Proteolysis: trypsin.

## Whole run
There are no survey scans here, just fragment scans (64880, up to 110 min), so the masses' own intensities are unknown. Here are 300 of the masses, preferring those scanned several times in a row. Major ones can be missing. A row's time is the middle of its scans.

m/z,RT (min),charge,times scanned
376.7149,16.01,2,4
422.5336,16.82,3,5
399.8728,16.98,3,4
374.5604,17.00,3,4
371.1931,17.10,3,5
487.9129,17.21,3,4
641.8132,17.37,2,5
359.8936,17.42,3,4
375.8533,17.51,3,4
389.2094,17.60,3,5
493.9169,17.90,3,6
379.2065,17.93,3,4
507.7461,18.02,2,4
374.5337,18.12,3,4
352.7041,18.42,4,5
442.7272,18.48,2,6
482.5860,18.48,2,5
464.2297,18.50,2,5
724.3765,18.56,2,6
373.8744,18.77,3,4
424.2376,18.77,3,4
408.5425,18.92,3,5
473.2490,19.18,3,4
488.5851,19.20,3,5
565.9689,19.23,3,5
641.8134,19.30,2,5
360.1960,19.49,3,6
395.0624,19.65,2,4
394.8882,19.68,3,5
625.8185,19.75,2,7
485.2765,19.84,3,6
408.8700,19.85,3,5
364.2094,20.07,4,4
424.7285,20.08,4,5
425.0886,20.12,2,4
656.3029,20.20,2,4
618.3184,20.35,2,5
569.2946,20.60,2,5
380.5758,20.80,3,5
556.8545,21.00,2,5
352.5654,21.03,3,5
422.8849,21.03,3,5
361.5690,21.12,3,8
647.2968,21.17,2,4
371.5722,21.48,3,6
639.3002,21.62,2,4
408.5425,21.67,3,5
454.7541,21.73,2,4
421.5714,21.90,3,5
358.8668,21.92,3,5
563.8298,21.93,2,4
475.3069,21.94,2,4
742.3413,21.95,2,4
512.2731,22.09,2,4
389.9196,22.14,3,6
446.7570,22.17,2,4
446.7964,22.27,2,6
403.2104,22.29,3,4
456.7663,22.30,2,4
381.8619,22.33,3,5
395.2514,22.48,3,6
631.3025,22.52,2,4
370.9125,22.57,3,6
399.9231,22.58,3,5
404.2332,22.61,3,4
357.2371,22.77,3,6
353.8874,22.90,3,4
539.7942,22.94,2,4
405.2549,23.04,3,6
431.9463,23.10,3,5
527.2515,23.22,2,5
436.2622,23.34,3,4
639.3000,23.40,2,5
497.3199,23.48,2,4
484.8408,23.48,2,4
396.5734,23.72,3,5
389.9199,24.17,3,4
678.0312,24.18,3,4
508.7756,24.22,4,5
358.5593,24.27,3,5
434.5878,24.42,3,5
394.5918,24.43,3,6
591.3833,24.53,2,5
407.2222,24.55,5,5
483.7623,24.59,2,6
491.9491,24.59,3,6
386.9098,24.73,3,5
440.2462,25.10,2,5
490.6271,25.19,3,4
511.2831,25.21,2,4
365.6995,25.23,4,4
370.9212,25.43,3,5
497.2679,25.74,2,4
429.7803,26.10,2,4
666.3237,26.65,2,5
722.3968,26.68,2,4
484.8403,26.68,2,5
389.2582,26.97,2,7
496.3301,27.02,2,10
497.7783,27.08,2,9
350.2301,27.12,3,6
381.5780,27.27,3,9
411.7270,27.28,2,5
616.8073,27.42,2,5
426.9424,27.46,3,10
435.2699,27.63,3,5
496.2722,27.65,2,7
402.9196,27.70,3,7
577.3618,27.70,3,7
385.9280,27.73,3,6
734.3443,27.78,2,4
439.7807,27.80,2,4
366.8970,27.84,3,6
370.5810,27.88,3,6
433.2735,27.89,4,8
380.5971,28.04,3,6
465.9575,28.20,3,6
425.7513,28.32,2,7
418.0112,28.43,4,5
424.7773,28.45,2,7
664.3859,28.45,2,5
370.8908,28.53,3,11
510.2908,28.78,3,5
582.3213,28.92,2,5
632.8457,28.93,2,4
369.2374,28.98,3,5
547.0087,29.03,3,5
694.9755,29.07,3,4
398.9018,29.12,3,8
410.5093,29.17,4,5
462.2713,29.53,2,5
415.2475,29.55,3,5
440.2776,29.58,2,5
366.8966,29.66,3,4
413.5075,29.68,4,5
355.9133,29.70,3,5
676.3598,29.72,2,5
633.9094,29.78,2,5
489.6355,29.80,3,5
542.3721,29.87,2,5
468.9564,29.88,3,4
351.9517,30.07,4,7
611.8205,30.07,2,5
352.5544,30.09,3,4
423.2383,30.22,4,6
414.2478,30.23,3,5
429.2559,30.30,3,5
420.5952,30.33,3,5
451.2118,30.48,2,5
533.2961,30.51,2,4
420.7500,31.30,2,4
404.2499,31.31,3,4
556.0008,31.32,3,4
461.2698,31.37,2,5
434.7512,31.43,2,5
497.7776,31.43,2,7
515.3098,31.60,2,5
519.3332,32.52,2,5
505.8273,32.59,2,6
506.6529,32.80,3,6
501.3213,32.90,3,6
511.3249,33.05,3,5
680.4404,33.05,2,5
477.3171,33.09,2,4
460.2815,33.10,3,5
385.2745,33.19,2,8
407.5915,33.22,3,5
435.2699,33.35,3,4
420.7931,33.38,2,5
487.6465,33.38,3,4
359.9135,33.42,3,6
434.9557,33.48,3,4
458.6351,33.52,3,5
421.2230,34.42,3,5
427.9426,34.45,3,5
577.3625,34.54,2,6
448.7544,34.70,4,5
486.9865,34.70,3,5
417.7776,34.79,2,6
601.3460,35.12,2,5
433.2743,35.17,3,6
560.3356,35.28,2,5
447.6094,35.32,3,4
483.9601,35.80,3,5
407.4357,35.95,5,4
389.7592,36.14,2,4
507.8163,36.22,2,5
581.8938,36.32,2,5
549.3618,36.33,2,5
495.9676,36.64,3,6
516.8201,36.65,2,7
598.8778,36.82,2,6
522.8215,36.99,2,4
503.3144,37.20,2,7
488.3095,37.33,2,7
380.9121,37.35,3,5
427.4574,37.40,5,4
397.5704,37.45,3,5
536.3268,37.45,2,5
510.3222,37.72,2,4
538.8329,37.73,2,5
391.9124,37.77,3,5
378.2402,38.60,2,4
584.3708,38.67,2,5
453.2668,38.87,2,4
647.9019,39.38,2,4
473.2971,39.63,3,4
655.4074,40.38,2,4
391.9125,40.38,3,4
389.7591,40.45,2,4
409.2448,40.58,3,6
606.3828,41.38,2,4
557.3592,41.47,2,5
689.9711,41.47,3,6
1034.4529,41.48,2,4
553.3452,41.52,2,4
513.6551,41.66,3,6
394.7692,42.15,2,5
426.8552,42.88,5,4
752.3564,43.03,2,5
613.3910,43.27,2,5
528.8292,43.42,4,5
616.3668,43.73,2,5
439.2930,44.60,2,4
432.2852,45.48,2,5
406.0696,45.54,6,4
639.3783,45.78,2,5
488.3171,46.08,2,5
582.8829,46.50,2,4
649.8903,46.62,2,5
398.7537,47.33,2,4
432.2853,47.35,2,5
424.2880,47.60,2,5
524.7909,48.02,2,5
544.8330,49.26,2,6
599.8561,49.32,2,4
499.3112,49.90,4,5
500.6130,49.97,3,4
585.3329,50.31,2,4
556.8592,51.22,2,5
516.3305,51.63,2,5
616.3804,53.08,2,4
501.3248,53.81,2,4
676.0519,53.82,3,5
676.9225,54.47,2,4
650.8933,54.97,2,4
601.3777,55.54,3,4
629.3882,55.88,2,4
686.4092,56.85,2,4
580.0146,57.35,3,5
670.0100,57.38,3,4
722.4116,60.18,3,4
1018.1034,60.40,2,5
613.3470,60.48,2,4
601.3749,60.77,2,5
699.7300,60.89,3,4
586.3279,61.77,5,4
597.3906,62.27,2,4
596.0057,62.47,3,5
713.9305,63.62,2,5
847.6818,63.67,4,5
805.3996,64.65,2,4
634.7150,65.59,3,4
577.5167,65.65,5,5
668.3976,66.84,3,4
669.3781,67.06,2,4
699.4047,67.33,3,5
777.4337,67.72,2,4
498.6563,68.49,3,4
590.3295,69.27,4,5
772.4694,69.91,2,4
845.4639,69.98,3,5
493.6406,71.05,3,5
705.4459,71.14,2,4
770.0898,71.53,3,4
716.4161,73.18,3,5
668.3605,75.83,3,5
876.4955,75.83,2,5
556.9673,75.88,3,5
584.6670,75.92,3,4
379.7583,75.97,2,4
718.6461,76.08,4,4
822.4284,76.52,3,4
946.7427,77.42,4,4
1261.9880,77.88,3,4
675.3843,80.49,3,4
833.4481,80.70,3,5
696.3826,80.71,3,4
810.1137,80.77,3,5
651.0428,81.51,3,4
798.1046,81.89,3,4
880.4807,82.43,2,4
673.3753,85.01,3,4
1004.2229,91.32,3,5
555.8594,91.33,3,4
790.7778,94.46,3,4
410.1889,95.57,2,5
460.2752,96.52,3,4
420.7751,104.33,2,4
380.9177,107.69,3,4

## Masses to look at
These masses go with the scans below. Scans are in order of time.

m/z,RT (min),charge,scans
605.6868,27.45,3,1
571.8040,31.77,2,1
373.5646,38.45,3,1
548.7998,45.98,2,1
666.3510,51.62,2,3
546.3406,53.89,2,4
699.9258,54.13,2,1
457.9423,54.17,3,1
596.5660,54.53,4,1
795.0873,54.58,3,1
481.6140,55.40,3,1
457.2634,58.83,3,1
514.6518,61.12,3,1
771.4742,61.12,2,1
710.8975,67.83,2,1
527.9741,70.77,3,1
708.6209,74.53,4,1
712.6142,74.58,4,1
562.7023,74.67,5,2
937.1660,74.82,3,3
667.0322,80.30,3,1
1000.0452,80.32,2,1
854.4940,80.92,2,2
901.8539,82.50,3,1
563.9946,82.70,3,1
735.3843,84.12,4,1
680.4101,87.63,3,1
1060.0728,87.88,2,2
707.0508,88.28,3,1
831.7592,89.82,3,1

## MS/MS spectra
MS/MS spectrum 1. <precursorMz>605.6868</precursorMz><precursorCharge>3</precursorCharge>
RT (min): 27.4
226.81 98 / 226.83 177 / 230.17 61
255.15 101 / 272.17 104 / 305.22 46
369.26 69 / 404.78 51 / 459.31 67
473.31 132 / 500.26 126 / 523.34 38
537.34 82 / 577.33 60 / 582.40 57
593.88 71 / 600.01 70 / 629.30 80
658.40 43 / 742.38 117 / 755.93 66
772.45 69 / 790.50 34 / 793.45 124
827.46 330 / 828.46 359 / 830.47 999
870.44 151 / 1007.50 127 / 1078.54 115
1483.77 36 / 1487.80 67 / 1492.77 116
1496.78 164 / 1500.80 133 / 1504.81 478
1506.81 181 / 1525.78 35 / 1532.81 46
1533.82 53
Putative IDs:
* [TMTpro]-K[TMTpro]AHQIENNPR	99%
Fragment matches:
- 272.17: y2
- 500.26: y4
- 629.30: y5
- 742.38: y6
- 870.44: y7
- 1007.50: y8
- 1078.54: y9
- 369.26: b1++
- 404.78: b2++
- 473.31: b3++
- 537.34: b4++
- 593.88: b5++
- 658.40: b6++
- 772.45: b8++
- 255.15: y2-NH3
- 600.01: parent-NH3+++
- 305.22: whole tag

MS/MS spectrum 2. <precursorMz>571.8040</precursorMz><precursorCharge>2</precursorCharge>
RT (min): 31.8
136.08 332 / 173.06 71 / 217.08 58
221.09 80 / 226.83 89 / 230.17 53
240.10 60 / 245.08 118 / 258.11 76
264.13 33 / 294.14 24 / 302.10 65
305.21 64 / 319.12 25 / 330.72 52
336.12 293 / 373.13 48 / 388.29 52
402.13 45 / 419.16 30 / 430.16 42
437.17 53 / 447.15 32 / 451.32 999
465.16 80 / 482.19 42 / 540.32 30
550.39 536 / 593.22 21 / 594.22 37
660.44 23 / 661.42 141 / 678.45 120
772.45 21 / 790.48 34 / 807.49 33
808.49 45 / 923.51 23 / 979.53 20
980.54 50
Putative IDs:
* YGDEQVK[TMTpro]	99%
Fragment matches:
- 451.32: y1
- 550.39: y2
- 678.45: y3
- 807.49: y4
- 979.53: y6
- 221.09: b2
- 336.12: b3
- 465.16: b4
- 593.22: b5
- 660.44: y3-H2O
- 661.42: y3-NH3
- 447.15: b4-H2O
- 437.17: a4
- 173.06: internal GD
- 217.08: internal DE-CO
- 240.10: internal EQ-H2O
- 245.08: internal DE
- 258.11: internal EQ
- 302.10: internal GDE
- 373.13: internal DEQ
- 430.16: internal GDEQ
- 136.08: Imm-Y
- 305.21: whole tag

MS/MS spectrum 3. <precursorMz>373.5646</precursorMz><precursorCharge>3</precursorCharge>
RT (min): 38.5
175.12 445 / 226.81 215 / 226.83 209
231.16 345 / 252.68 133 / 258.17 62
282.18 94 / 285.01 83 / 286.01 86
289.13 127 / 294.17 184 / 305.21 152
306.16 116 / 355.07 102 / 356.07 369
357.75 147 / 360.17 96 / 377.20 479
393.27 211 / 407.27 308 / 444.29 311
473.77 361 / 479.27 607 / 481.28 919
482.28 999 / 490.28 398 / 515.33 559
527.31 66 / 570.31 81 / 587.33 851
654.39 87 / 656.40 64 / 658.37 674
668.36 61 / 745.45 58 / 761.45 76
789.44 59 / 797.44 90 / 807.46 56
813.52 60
Putative IDs:
* [TMTpro]-RAPLAMR	99%
Fragment matches:
- 175.12: y1
- 306.16: y2
- 377.20: y3
- 490.28: y4
- 587.33: y5
- 294.17: y5++
- 658.37: y6
- 231.16: b1++
- 813.52: b5
- 407.27: b5++
- 289.13: y2-NH3
- 360.17: y3-NH3
- 570.31: y5-NH3
- 515.33: b2-NH3
- 258.17: b2-NH3++
- 282.18: internal APL
- 305.21: whole tag

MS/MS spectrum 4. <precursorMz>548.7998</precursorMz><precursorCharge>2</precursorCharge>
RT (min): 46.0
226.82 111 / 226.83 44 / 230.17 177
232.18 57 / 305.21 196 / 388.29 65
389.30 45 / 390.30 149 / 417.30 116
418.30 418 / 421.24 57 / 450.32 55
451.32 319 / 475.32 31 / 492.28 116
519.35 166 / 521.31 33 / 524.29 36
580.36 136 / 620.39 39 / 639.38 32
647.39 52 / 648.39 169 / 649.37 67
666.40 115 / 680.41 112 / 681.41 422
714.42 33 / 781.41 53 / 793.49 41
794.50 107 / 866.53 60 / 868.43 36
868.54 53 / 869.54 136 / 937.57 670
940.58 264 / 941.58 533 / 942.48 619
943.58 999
Putative IDs:
* [TMTpro]-GMVGMAAR	60%
Fragment matches:
- 649.37: b4
- 305.21: whole tag

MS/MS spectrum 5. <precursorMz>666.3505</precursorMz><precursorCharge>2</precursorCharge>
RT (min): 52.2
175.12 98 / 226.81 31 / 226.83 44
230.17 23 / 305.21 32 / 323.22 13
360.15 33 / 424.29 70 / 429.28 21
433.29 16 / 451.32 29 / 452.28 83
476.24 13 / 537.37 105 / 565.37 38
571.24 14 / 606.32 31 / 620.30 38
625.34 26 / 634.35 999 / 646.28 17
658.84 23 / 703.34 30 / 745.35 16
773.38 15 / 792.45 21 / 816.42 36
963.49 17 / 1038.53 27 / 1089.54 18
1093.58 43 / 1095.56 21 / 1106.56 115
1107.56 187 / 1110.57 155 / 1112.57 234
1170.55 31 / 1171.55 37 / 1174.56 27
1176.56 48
Putative IDs:
* [TMTpro]-FIM[Oxidation]GSVSDR	99%
Fragment matches:
- 175.12: y1
- 476.24: y4
- 620.30: y6
- 452.28: b1
- 565.37: b2
- 360.15: y3-NH3
- 703.34: y7-CH4SO
- 816.42: y8-CH4SO
- 792.45: b5-CH4SO
- 1093.58: b8-CH4SO
- 424.29: a1
- 537.37: a2
- 634.35: parent-CH4SO++
- 305.21: whole tag

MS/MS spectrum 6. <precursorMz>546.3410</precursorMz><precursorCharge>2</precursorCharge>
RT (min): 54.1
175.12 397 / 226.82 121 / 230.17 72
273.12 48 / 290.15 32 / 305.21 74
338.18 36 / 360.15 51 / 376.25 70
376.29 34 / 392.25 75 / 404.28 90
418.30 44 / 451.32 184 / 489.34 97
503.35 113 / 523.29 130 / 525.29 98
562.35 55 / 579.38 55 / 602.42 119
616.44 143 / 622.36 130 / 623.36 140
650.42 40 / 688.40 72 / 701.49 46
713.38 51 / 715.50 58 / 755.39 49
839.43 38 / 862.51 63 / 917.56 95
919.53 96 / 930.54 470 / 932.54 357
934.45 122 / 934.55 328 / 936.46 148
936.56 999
Putative IDs:
* [TMTpro]-VVLVSDR	98%
Fragment matches:
- 175.12: y1
- 290.15: y2
- 688.40: y6
- 404.28: b1
- 503.35: b2
- 616.44: b3
- 715.50: b4
- 917.56: b6
- 273.12: y2-NH3
- 360.15: y3-NH3
- 376.29: a1
- 305.21: whole tag

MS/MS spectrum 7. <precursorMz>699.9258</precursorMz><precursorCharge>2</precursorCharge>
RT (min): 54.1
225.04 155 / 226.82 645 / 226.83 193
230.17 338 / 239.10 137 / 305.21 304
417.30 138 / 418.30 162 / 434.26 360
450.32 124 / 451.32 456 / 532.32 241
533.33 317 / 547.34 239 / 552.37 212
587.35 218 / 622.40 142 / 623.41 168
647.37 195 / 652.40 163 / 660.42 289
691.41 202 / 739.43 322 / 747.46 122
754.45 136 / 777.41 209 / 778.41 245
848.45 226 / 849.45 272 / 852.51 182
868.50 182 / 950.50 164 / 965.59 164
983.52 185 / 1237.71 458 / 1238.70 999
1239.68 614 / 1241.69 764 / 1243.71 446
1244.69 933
Putative IDs:
* [TMTpro]-ELLSNSK[TMTpro]	99%
Fragment matches:
- 451.32: y1
- 652.40: y3
- 739.43: y4
- 852.51: y5
- 965.59: y6
- 434.26: b1
- 547.34: b2
- 660.42: b3
- 747.46: b4
- 691.41: parent-NH3++
- 305.21: whole tag
Probable second peptide in the scan: [TMTpro]-LDNMATK[TMTpro] [z=2] - b2 533.33, y2 552.37, y3 623.41, b3 647.37, y4 754.45, b4 778.41, b5 849.45

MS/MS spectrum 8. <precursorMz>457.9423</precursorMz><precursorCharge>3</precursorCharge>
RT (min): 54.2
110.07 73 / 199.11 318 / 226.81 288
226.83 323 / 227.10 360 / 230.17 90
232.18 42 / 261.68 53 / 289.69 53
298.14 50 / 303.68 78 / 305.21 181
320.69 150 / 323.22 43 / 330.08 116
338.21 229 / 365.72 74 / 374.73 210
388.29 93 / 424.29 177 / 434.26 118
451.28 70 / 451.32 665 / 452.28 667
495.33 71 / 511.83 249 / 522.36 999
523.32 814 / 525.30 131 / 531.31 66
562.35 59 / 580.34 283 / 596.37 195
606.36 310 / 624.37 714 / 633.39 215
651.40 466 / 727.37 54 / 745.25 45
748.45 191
Putative IDs:
* [TMTpro]-FATPEAK[TMTpro]	99%
Fragment matches:
- 451.32: y1
- 522.36: y2
- 261.68: y2++
- 651.40: y3
- 748.45: y4
- 374.73: y4++
- 452.28: b1
- 523.32: b2
- 624.37: b3
- 633.39: y3-H2O
- 365.72: y4-H2O++
- 606.36: b3-H2O
- 424.29: a1
- 495.33: a2
- 596.37: a3
- 199.11: internal TP
- 227.10: internal PE
- 298.14: internal PEA
- 305.21: whole tag

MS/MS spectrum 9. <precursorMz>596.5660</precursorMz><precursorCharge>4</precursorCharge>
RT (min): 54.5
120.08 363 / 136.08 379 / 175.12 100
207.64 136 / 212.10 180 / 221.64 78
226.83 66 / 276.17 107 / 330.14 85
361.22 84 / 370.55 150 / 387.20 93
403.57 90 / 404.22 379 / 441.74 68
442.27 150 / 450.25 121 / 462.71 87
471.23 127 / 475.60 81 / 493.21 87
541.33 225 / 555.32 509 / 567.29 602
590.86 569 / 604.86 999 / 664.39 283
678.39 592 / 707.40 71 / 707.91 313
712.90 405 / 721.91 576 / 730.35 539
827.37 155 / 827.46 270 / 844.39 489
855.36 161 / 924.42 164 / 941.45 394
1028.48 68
Putative IDs:
* [TMTpro]-HEATRPLVFSPNYYQTR	99%
Fragment matches:
- 175.12: y1
- 276.17: y2
- 404.22: y3
- 567.29: y4
- 730.35: y5
- 844.39: y6
- 941.45: y7
- 471.23: y7++
- 1028.48: y8
- 442.27: b1
- 221.64: b1++
- 450.25: b5++
- 555.32: b7++
- 370.55: b7+++
- 604.86: b8++
- 403.57: b8+++
- 678.39: b9++
- 721.91: b10++
- 827.46: b12++
- 387.20: y3-NH3
- 827.37: y6-NH3
- 924.42: y7-NH3
- 462.71: y7-NH3++
- 441.74: b5-NH3++
- 712.90: b10-H2O++
- 212.10: internal PN
- 120.08: Imm-F
- 136.08: Imm-Y

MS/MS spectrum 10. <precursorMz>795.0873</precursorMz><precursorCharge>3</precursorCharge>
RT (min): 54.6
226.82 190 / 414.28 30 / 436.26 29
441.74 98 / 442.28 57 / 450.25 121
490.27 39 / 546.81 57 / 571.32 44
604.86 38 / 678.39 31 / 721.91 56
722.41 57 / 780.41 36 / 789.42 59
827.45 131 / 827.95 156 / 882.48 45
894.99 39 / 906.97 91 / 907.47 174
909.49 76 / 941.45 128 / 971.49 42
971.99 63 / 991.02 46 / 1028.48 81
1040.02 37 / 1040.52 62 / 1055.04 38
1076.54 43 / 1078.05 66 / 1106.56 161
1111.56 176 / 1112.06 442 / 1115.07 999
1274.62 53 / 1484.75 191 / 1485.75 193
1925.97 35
Same neutral mass as scan 9, in a different charge state and at about the same time. The peaks in common include scan 9's b1, b5++, b8++, b9++, b10++, b12++, y7 and y8.
Putative IDs:
* [TMTpro]-HEATRPLVFSPNYYQTR	99%
Fragment matches:
- 941.45: y7
- 1028.48: y8
- 1274.62: y10
- 1484.75: y12
- 906.97: y15++
- 971.49: y16++
- 442.28: b1
- 571.32: b2
- 450.25: b5++
- 604.86: b8++
- 678.39: b9++
- 721.91: b10++
- 827.45: b12++
- 882.48: b5-NH3
- 441.74: b5-NH3++
- 490.27: b6-NH3++
- 546.81: b7-NH3++
- 414.28: a1
- 789.42: parent-NH3+++
- 722.41: b10++ isotope
- 827.95: b12++ isotope
- 907.47: y15++ isotope
- 971.99: y16++ isotope
- 1485.75: y12 isotope

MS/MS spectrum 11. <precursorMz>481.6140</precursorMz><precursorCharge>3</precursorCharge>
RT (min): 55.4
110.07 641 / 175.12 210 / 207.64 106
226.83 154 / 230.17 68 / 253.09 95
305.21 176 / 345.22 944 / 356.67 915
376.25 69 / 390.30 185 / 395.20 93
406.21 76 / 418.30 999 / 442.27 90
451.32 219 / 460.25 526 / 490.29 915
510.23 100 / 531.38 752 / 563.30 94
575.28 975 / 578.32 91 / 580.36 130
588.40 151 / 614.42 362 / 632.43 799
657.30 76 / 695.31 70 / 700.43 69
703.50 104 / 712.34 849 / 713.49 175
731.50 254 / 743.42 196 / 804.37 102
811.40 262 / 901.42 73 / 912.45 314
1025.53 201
Putative IDs:
* [TMTpro]-LITVHDDGIR	99%
Fragment matches:
- 175.12: y1
- 345.22: y3
- 460.25: y4
- 575.28: y5
- 712.34: y6
- 356.67: y6++
- 811.40: y7
- 406.21: y7++
- 912.45: y8
- 1025.53: y9
- 418.30: b1
- 531.38: b2
- 632.43: b3
- 731.50: b4
- 578.32: b8++
- 695.31: y6-NH3
- 614.42: b3-H2O
- 713.49: b4-H2O
- 390.30: a1
- 703.50: a4
- 253.09: internal HD
- 110.07: Imm-H
- 305.21: whole tag

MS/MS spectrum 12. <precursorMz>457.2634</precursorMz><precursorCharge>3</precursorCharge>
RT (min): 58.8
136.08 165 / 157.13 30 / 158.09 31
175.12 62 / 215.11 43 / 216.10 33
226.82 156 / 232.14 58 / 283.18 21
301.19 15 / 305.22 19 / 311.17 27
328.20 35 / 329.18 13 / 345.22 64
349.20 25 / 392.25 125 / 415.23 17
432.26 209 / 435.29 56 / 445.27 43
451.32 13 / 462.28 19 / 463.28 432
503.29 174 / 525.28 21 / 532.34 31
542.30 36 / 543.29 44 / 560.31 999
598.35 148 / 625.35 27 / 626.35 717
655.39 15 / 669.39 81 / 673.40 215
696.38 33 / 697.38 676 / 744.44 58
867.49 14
Putative IDs:
* [TMTpro]-SAYALGASLGR	99%
Fragment matches:
- 175.12: y1
- 232.14: y2
- 345.22: y3
- 432.26: y4
- 503.29: y5
- 560.31: y6
- 673.40: y7
- 744.44: y8
- 392.25: b1
- 463.28: b2
- 626.35: b3
- 697.38: b4
- 867.49: b6
- 158.09: y1-NH3
- 215.11: y2-NH3
- 328.20: y3-NH3
- 415.23: y4-NH3
- 542.30: y6-H2O
- 543.29: y6-NH3
- 655.39: y7-H2O
- 445.27: b2-H2O
- 435.29: a2
- 598.35: a3
- 669.39: a4
- 216.10: internal GAS
- 329.18: internal LGAS
- 136.08: Imm-Y
- 305.22: whole tag

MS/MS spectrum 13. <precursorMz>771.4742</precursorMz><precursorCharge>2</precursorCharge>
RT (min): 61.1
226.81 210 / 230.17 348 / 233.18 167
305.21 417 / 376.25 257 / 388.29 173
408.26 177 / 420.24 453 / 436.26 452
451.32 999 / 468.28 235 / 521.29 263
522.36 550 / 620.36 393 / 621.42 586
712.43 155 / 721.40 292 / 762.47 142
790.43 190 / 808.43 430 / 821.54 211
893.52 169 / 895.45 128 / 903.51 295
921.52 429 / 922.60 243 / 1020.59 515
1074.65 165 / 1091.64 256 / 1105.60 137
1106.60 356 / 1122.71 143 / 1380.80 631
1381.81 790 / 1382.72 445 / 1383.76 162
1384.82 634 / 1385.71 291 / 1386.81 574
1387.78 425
Putative IDs:
* [TMTpro]-DTVTSIVAK[TMTpro]	99%
Fragment matches:
- 451.32: y1
- 522.36: y2
- 621.42: y3
- 821.54: y5
- 922.60: y6
- 1122.71: y8
- 420.24: b1
- 521.29: b2
- 620.36: b3
- 721.40: b4
- 808.43: b5
- 921.52: b6
- 1020.59: b7
- 1091.64: b8
- 790.43: b5-H2O
- 903.51: b6-H2O
- 893.52: a6
- 762.47: parent-H2O++
- 305.21: whole tag

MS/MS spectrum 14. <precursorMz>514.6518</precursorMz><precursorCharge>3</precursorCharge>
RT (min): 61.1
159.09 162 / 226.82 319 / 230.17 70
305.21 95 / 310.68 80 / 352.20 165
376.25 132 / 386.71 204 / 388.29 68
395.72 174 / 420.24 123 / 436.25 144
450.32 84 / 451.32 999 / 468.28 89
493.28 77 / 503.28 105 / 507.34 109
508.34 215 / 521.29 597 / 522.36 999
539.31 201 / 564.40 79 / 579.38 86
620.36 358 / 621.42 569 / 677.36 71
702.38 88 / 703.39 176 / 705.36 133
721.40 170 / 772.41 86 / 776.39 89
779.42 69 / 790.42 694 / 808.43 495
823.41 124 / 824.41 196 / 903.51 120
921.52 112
Same neutral mass as scan 13, in a different charge state and at about the same time. Recurring here: that scan's b2, b3, b4, b5, b6, y1, y2 and y3.
Putative IDs:
* [TMTpro]-DTVTSIVAK[TMTpro]	99%
Fragment matches:
- 451.32: y1
- 522.36: y2
- 621.42: y3
- 420.24: b1
- 521.29: b2
- 620.36: b3
- 721.40: b4
- 808.43: b5
- 921.52: b6
- 503.28: b2-H2O
- 703.39: b4-H2O
- 790.42: b5-H2O
- 903.51: b6-H2O
- 305.21: whole tag

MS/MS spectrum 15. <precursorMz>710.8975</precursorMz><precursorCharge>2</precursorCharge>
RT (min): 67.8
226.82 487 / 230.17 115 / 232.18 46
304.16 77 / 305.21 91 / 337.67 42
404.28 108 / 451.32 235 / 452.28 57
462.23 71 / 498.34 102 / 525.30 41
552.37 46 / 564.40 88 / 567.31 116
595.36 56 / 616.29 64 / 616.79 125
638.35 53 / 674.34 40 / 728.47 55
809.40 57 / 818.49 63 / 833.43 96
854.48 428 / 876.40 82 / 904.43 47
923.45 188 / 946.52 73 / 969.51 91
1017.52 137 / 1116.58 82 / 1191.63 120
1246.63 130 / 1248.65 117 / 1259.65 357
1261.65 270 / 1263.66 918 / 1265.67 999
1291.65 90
Putative IDs:
* [TMTpro]-FDAGNNPLLR	99%
Fragment matches:
- 498.34: y4
- 854.48: y8
- 969.51: y9
- 452.28: b1
- 567.31: b2
- 638.35: b3
- 923.45: b6
- 595.36: y5-NH3
- 305.21: whole tag

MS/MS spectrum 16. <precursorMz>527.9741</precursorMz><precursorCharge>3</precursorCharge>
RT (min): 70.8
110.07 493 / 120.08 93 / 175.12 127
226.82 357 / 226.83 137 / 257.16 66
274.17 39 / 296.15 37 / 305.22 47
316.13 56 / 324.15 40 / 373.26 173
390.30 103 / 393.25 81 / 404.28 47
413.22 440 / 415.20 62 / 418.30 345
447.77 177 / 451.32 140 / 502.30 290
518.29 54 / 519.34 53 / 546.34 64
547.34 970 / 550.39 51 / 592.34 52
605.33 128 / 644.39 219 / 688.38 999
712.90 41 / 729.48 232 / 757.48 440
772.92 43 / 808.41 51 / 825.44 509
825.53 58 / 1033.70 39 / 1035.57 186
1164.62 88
Putative IDs:
* [TMTpro]-IEPIHWEVVR	99%
Fragment matches:
- 175.12: y1
- 373.26: y3
- 502.30: y4
- 688.38: y5
- 825.44: y6
- 413.22: y6++
- 1035.57: y8
- 518.29: y8++
- 1164.62: y9
- 418.30: b1
- 547.34: b2
- 644.39: b3
- 757.48: b4
- 447.77: b5++
- 605.33: b7++
- 257.16: y2-NH3
- 808.41: y6-NH3
- 390.30: a1
- 519.34: a2
- 729.48: a4
- 296.15: internal HW-CO
- 316.13: internal WE
- 324.15: internal HW
- 415.20: internal WEV
- 110.07: Imm-H
- 305.22: whole tag

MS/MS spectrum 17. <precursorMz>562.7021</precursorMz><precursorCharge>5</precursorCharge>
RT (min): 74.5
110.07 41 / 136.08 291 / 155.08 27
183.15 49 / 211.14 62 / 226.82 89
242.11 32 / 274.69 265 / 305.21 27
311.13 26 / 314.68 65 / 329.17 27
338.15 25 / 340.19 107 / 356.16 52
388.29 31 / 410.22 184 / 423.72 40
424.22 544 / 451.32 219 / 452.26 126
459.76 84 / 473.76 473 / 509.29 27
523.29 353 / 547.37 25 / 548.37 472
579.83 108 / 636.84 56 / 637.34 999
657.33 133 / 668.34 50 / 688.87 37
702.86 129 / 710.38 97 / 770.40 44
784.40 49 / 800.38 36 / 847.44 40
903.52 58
Putative IDs:
* [TMTpro]-GQYGHVVIDMYPLEPGSNPK[TMTpro]	99%
Fragment matches:
- 451.32: y1
- 548.37: y2
- 274.69: y2++
- 903.52: y6
- 452.26: y6++
- 710.38: b4
- 847.44: b5
- 424.22: b5++
- 473.76: b6++
- 523.29: b7++
- 579.83: b8++
- 637.34: b9++
- 702.86: b10++
- 784.40: b11++
- 155.08: internal PG
- 183.15: internal PL-CO
- 211.14: internal PL
- 242.11: internal PGS
- 340.19: internal PLE
- 356.16: internal PGSN
- 110.07: Imm-H
- 136.08: Imm-Y
- 305.21: whole tag

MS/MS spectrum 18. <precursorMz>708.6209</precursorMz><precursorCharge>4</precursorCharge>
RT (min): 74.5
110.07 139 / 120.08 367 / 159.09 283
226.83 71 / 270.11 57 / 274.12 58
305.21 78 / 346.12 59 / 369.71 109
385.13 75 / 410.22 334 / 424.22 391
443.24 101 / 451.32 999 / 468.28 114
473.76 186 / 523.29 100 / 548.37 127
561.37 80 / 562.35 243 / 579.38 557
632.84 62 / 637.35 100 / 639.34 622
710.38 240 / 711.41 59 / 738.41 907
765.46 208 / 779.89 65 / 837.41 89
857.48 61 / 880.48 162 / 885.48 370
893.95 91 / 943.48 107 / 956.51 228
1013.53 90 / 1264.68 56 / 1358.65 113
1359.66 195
Putative IDs:
* [TMTpro]-GQYGHVVIDMYPLEPGSNPK[TMTpro] and a sodium ion in place of a proton (+21.982 Da), position not fixed by the fragments	40%
Fragment matches:
- 451.32: y1
- 548.37: y2
- 1264.68: y9
- 632.84: y9++
- 779.89: y11++
- 837.41: y12++
- 893.95: y13++
- 943.48: y14++
- 710.38: b4
- 424.22: b5++
- 473.76: b6++
- 523.29: b7++
- 637.35: b9++
- 110.07: Imm-H
- 305.21: whole tag

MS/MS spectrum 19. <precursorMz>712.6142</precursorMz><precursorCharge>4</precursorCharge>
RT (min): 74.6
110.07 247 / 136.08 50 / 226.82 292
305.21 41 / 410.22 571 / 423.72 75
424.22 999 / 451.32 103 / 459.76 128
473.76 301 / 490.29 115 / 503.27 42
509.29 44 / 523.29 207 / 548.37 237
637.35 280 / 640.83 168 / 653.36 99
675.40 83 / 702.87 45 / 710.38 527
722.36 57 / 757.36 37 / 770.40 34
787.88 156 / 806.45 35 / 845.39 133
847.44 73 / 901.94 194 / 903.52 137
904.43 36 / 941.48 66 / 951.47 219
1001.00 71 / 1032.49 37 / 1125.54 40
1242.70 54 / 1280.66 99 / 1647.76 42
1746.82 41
Compared with scan 17, this peptide measures about 37.95 Da heavier. Shared peaks include that scan's b5++, b6++, b7++, b9++, b10++, y1, y2 and y6.
Putative IDs:
* [TMTpro]-GQYGHVVIDMYPLEPGSNPK[TMTpro] + a potassium ion in place of a proton (+37.956 Da) (site open)	90%
Fragment matches:
- 451.32: y1
- 548.37: y2
- 903.52: y6
- 1280.66: y9
- 640.83: y9++
- 722.36: y10++
- 787.88: y11++
- 845.39: y12++
- 901.94: y13++
- 951.47: y14++
- 1001.00: y15++
- 490.29: b2
- 653.36: b3
- 710.38: b4
- 847.44: b5
- 424.22: b5++
- 473.76: b6++
- 523.29: b7++
- 637.35: b9++
- 702.87: b10++
- 110.07: Imm-H
- 136.08: Imm-Y
- 305.21: whole tag

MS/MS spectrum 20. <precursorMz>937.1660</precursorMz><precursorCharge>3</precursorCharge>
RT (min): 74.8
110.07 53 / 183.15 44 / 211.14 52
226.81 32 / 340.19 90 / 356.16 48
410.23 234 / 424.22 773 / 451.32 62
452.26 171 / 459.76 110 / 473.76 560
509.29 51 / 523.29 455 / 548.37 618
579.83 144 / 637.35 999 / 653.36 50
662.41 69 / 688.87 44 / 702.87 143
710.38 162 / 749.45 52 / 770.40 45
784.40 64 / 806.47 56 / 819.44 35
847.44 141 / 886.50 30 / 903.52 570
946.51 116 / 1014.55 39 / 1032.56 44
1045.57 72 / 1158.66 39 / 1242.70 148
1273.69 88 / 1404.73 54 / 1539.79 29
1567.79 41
Same neutral mass as scan 17, at another charge and at about the same time. Recurring here: that scan's b8++, b9++, b10++, b11++, y1, y2, y6 and y6++.
Putative IDs:
* [TMTpro]-GQYGHVVIDMYPLEPGSNPK[TMTpro]	99%
Fragment matches:
- 451.32: y1
- 548.37: y2
- 662.41: y3
- 749.45: y4
- 806.47: y5
- 903.52: y6
- 452.26: y6++
- 1032.56: y7
- 1242.70: y9
- 653.36: b3
- 710.38: b4
- 847.44: b5
- 424.22: b5++
- 946.51: b6
- 473.76: b6++
- 1045.57: b7
- 523.29: b7++
- 1158.66: b8
- 579.83: b8++
- 1273.69: b9
- 637.35: b9++
- 1404.73: b10
- 702.87: b10++
- 1567.79: b11
- 784.40: b11++
- 886.50: y6-NH3
- 1014.55: y7-H2O
- 819.44: a5
- 1539.79: a11
- 183.15: internal PL-CO
- 211.14: internal PL
- 340.19: internal PLE
- 356.16: internal PGSN
- 110.07: Imm-H

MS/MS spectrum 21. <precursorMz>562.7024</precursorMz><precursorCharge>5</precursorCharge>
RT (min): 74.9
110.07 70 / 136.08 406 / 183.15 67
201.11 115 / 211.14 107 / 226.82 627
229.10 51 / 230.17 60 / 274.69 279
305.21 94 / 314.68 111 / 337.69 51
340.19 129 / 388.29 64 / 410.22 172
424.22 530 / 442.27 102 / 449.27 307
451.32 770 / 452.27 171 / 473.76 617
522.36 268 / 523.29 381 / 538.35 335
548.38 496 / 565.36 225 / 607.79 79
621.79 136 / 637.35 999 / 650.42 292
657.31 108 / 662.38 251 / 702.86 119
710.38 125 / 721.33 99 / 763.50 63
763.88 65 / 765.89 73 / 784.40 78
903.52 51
Same neutral mass as scan 20, at another charge and at about the same time. Recurring here: that scan's b7++, b9++, b10++, b11++, y1, y2, y6 and y6++.
Putative IDs:
* [TMTpro]-GQYGHVVIDMYPLEPGSNPK[TMTpro]	99%
Fragment matches:
- 451.32: y1
- 548.38: y2
- 274.69: y2++
- 903.52: y6
- 452.27: y6++
- 710.38: b4
- 424.22: b5++
- 473.76: b6++
- 523.29: b7++
- 637.35: b9++
- 702.86: b10++
- 784.40: b11++
- 183.15: internal PL-CO
- 211.14: internal PL
- 340.19: internal PLE
- 110.07: Imm-H
- 136.08: Imm-Y
- 305.21: whole tag

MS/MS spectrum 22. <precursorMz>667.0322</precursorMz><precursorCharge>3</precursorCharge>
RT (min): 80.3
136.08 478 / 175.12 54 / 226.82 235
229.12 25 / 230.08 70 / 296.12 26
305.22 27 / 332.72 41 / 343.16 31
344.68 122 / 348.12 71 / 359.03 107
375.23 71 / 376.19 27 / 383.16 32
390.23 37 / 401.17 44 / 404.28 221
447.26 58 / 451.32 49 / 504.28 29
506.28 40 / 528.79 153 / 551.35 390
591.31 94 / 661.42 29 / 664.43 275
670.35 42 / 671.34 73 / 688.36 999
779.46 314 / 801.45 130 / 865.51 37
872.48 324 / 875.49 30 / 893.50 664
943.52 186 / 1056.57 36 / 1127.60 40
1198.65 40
Putative IDs:
* [TMTpro]-VFIDNYAAIPSESIR	99%
Fragment matches:
- 175.12: y1
- 375.23: y3
- 504.28: y4
- 591.31: y5
- 688.36: y6
- 344.68: y6++
- 801.45: y7
- 872.48: y8
- 943.52: y9
- 404.28: b1
- 551.35: b2
- 664.43: b3
- 779.46: b4
- 893.50: b5
- 1056.57: b6
- 1127.60: b7
- 1198.65: b8
- 670.35: y6-H2O
- 671.34: y6-NH3
- 875.49: b5-H2O
- 865.51: a5
- 229.12: internal ID
- 230.08: internal DN
- 343.16: internal IDN
- 376.19: internal FID
- 401.17: internal PSES
- 136.08: Imm-Y
- 305.22: whole tag

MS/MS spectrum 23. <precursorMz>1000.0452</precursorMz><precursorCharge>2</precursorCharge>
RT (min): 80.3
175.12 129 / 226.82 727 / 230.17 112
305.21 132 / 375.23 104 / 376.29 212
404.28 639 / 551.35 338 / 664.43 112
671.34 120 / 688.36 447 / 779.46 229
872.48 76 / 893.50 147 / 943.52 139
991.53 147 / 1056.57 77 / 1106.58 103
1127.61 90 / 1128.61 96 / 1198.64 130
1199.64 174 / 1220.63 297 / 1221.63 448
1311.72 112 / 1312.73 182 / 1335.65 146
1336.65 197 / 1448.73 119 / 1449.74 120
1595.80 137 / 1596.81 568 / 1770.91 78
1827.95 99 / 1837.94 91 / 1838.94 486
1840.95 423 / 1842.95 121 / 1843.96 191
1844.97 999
The same neutral mass as scan 22, in a different charge state and at about the same time. The peaks in common include that scan's b6, b7, b8, y1, y3, y6, y8 and y9.
Putative IDs:
* [TMTpro]-VFIDNYAAIPSESIR	99%
Fragment matches:
- 175.12: y1
- 375.23: y3
- 688.36: y6
- 872.48: y8
- 943.52: y9
- 1106.58: y10
- 1220.63: y11
- 1335.65: y12
- 1448.73: y13
- 1595.80: y14
- 404.28: b1
- 551.35: b2
- 664.43: b3
- 779.46: b4
- 893.50: b5
- 1056.57: b6
- 1127.61: b7
- 1198.64: b8
- 1311.72: b9
- 671.34: y6-NH3
- 376.29: a1
- 991.53: parent-NH3++
- 305.21: whole tag
- 1128.61: b7 isotope
- 1199.64: b8 isotope
- 1336.65: y12 isotope
- 1449.74: y13 isotope

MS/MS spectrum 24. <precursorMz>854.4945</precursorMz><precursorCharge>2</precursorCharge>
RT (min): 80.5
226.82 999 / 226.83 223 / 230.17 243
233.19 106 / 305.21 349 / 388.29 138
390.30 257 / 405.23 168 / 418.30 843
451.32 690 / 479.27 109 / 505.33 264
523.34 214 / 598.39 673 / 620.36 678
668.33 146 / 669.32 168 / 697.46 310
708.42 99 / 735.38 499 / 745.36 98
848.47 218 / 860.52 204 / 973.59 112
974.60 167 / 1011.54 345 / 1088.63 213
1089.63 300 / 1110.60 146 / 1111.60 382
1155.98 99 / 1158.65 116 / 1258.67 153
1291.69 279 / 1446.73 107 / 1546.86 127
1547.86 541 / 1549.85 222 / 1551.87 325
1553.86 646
Putative IDs:
* [TMTpro]-ISDDLYVFK[TMTpro]	99%
Fragment matches:
- 451.32: y1
- 598.39: y2
- 697.46: y3
- 860.52: y4
- 1088.63: y6
- 418.30: b1
- 505.33: b2
- 620.36: b3
- 735.38: b4
- 848.47: b5
- 1011.54: b6
- 1110.60: b7
- 390.30: a1
- 305.21: whole tag

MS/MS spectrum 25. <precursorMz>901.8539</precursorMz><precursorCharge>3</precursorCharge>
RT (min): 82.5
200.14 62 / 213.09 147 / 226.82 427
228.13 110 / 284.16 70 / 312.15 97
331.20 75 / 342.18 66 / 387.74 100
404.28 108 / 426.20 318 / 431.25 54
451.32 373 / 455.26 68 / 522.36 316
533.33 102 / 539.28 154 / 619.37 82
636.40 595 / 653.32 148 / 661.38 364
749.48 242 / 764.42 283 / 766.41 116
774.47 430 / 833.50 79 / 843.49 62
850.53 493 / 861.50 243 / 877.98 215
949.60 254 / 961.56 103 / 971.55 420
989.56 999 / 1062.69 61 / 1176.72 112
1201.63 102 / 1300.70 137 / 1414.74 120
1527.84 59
Putative IDs:
* [TMTpro]-VEQISQPDVNINLVTLNAK[TMTpro]	99%
Fragment matches:
- 451.32: y1
- 522.36: y2
- 636.40: y3
- 749.48: y4
- 850.53: y5
- 949.60: y6
- 1062.69: y7
- 1176.72: y8
- 404.28: b1
- 533.33: b2
- 661.38: b3
- 774.47: b4
- 861.50: b5
- 989.56: b6
- 1201.63: b8
- 1300.70: b9
- 1414.74: b10
- 1527.84: b11
- 619.37: y3-NH3
- 833.50: y5-NH3
- 843.49: b5-H2O
- 971.55: b6-H2O
- 961.56: a6
- 200.14: internal NI-CO
- 213.09: internal PD
- 228.13: internal NI
- 312.15: internal PDV
- 342.18: internal NIN
- 426.20: internal PDVN
- 455.26: internal NINL
- 539.28: internal PDVNI
- 653.32: internal PDVNIN

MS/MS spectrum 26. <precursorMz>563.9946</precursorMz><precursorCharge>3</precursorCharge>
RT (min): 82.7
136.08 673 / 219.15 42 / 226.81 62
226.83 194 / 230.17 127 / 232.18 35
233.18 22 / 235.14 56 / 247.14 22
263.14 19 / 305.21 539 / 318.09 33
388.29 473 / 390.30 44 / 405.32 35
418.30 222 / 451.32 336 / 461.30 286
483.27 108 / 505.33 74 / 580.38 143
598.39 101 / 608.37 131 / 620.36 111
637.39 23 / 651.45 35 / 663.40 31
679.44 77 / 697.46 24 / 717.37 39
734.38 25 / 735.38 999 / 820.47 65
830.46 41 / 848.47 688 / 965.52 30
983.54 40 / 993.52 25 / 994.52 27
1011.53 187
Putative IDs: no peptide assigned

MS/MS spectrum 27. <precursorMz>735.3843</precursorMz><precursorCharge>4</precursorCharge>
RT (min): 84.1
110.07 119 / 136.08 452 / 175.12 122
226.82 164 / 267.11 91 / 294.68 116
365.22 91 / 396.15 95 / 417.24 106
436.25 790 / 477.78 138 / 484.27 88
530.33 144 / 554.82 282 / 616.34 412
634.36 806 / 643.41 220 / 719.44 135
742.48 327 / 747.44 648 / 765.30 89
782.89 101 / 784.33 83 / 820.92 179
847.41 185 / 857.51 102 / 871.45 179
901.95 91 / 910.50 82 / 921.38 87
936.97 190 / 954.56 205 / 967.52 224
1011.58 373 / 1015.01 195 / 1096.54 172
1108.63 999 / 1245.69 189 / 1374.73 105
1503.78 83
Putative IDs:
* [TMTpro]-MPTIYGVMTHEEHPGPDVLLLER	99%
Fragment matches:
- 175.12: y1
- 417.24: y3
- 530.33: y4
- 643.41: y5
- 742.48: y6
- 857.51: y7
- 954.56: y8
- 477.78: y8++
- 1011.58: y9
- 1108.63: y10
- 554.82: y10++
- 1245.69: y11
- 1374.73: y12
- 1503.78: y13
- 820.92: y14++
- 871.45: y15++
- 936.97: y16++
- 1015.01: y18++
- 1096.54: y19++
- 436.25: b1
- 634.36: b3
- 747.44: b4
- 910.50: b5
- 967.52: b6
- 782.89: b11++
- 847.41: b12++
- 616.34: b3-H2O
- 719.44: a4
- 267.11: internal HE
- 396.15: internal HEE
- 110.07: Imm-H
- 136.08: Imm-Y

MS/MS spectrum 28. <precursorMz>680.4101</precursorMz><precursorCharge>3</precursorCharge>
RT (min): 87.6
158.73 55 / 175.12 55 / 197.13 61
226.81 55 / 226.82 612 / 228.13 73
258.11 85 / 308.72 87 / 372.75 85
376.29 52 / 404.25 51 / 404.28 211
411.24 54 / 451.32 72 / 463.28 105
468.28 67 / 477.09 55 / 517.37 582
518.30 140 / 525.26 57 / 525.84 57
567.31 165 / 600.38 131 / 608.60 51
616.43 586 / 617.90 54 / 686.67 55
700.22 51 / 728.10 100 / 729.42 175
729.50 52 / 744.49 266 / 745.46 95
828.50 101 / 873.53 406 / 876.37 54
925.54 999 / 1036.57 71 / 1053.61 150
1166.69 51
Putative IDs:
* [TMTpro]-VLVQELQPVEAQILR	99%
Fragment matches:
- 175.12: y1
- 600.38: y5
- 729.42: y6
- 828.50: y7
- 925.54: y8
- 463.28: y8++
- 1053.61: y9
- 1166.69: y10
- 404.28: b1
- 517.37: b2
- 616.43: b3
- 744.49: b4
- 873.53: b5
- 1036.57: y9-NH3
- 518.30: y9-H2O++
- 376.29: a1
- 197.13: internal PV
- 228.13: internal VQ
- 258.11: internal QE
- 525.26: internal PVEAQ

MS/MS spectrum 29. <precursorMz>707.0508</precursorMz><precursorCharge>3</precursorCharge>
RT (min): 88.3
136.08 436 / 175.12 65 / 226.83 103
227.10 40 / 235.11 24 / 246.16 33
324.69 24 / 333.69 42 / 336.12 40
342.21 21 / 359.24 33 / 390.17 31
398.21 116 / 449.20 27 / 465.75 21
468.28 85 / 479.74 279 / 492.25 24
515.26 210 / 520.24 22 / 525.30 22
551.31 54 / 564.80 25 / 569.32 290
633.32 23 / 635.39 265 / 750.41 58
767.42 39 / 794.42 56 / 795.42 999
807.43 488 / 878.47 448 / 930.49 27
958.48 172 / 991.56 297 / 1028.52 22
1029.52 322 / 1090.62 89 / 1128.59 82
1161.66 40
Putative IDs:
* [TMTpro]-YTPEYAVLAGDYLLAR	99%
Fragment matches:
- 175.12: y1
- 246.16: y2
- 359.24: y3
- 635.39: y5
- 750.41: y6
- 807.43: y7
- 878.47: y8
- 991.56: y9
- 1090.62: y10
- 1161.66: y11
- 468.28: b1
- 569.32: b2
- 795.42: b4
- 958.48: b5
- 1029.52: b6
- 1128.59: b7
- 342.21: y3-NH3
- 551.31: b2-H2O
- 767.42: a4
- 930.49: a5
- 227.10: internal PE
- 235.11: internal YA
- 336.12: internal GDY
- 390.17: internal PEY
- 449.20: internal GDYL
- 136.08: Imm-Y

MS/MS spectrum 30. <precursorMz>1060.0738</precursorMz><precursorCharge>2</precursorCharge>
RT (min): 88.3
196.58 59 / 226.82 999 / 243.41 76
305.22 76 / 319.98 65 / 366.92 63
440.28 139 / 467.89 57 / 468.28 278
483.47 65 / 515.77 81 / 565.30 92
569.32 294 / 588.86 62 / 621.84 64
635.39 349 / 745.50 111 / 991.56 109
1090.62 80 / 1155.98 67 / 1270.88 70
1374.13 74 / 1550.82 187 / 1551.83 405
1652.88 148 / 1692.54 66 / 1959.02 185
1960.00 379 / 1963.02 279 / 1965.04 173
Same neutral mass as scan 29, at another charge and at about the same time. The peaks in common include that scan's b1, b2, y5, y9 and y10.
Putative IDs:
* [TMTpro]-YTPEYAVLAGDYLLAR	90%
Fragment matches:
- 635.39: y5
- 991.56: y9
- 1090.62: y10
- 1550.82: y14
- 468.28: b1
- 569.32: b2
- 440.28: a1
- 305.22: whole tag

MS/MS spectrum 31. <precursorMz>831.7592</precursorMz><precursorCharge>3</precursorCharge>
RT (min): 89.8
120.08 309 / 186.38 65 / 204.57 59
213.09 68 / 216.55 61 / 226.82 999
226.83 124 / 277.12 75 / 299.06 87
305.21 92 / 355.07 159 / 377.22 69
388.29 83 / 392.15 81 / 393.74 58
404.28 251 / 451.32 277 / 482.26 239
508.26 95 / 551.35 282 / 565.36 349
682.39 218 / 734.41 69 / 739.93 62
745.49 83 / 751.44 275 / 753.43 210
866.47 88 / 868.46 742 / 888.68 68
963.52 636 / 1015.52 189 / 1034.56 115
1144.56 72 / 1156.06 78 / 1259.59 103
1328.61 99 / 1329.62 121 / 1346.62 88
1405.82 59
Putative IDs:
* [TMTpro]-VFMADFEDSLAPDWNK[TMTpro]	99%
Fragment matches:
- 451.32: y1
- 565.36: y2
- 751.44: y3
- 866.47: y4
- 963.52: y5
- 482.26: y5++
- 1034.56: y6
- 404.28: b1
- 551.35: b2
- 682.39: b3
- 753.43: b4
- 868.46: b5
- 1015.52: b6
- 1144.56: b7
- 1259.59: b8
- 1346.62: b9
- 734.41: y3-NH3
- 1328.61: b9-H2O
- 213.09: internal PD
- 277.12: internal FE
- 392.15: internal DFE
- 120.08: Imm-F
- 305.21: whole tag
- 1329.62: b9-H2O isotope

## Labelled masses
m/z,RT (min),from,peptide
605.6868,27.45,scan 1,[TMTpro]-K[TMTpro]AHQIENNPR
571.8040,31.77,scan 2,YGDEQVK[TMTpro]
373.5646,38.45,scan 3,[TMTpro]-RAPLAMR
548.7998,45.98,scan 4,[TMTpro]-GMVGMAAR (uncertain)
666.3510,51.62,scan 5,[TMTpro]-FIM[Oxidation]GSVSDR
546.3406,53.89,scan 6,[TMTpro]-VVLVSDR
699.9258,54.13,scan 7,[TMTpro]-ELLSNSK[TMTpro]
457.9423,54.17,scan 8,[TMTpro]-FATPEAK[TMTpro]
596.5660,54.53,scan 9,[TMTpro]-HEATRPLVFSPNYYQTR
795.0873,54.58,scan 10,[TMTpro]-HEATRPLVFSPNYYQTR
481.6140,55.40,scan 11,[TMTpro]-LITVHDDGIR
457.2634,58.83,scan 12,[TMTpro]-SAYALGASLGR
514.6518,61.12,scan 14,[TMTpro]-DTVTSIVAK[TMTpro]
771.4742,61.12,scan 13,[TMTpro]-DTVTSIVAK[TMTpro]
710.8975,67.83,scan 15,[TMTpro]-FDAGNNPLLR
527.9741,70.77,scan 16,[TMTpro]-IEPIHWEVVR
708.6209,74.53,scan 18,[TMTpro]-GQYGHVVIDMYPLEPGSNPK[TMTpro] with a sodium ion in place of a proton (+21.982 Da) (unlocalised) (only a guess)
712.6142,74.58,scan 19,[TMTpro]-GQYGHVVIDMYPLEPGSNPK[TMTpro] + a potassium ion in place of a proton (+37.956 Da) (site open)
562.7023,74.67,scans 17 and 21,[TMTpro]-GQYGHVVIDMYPLEPGSNPK[TMTpro]
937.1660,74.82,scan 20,[TMTpro]-GQYGHVVIDMYPLEPGSNPK[TMTpro]
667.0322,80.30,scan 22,[TMTpro]-VFIDNYAAIPSESIR
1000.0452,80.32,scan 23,[TMTpro]-VFIDNYAAIPSESIR
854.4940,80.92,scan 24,[TMTpro]-ISDDLYVFK[TMTpro]
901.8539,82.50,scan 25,[TMTpro]-VEQISQPDVNINLVTLNAK[TMTpro]
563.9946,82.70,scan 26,no label
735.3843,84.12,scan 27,[TMTpro]-MPTIYGVMTHEEHPGPDVLLLER
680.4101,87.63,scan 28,[TMTpro]-VLVQELQPVEAQILR
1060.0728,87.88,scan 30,[TMTpro]-YTPEYAVLAGDYLLAR
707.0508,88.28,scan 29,[TMTpro]-YTPEYAVLAGDYLLAR
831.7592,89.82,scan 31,[TMTpro]-VFMADFEDSLAPDWNK[TMTpro]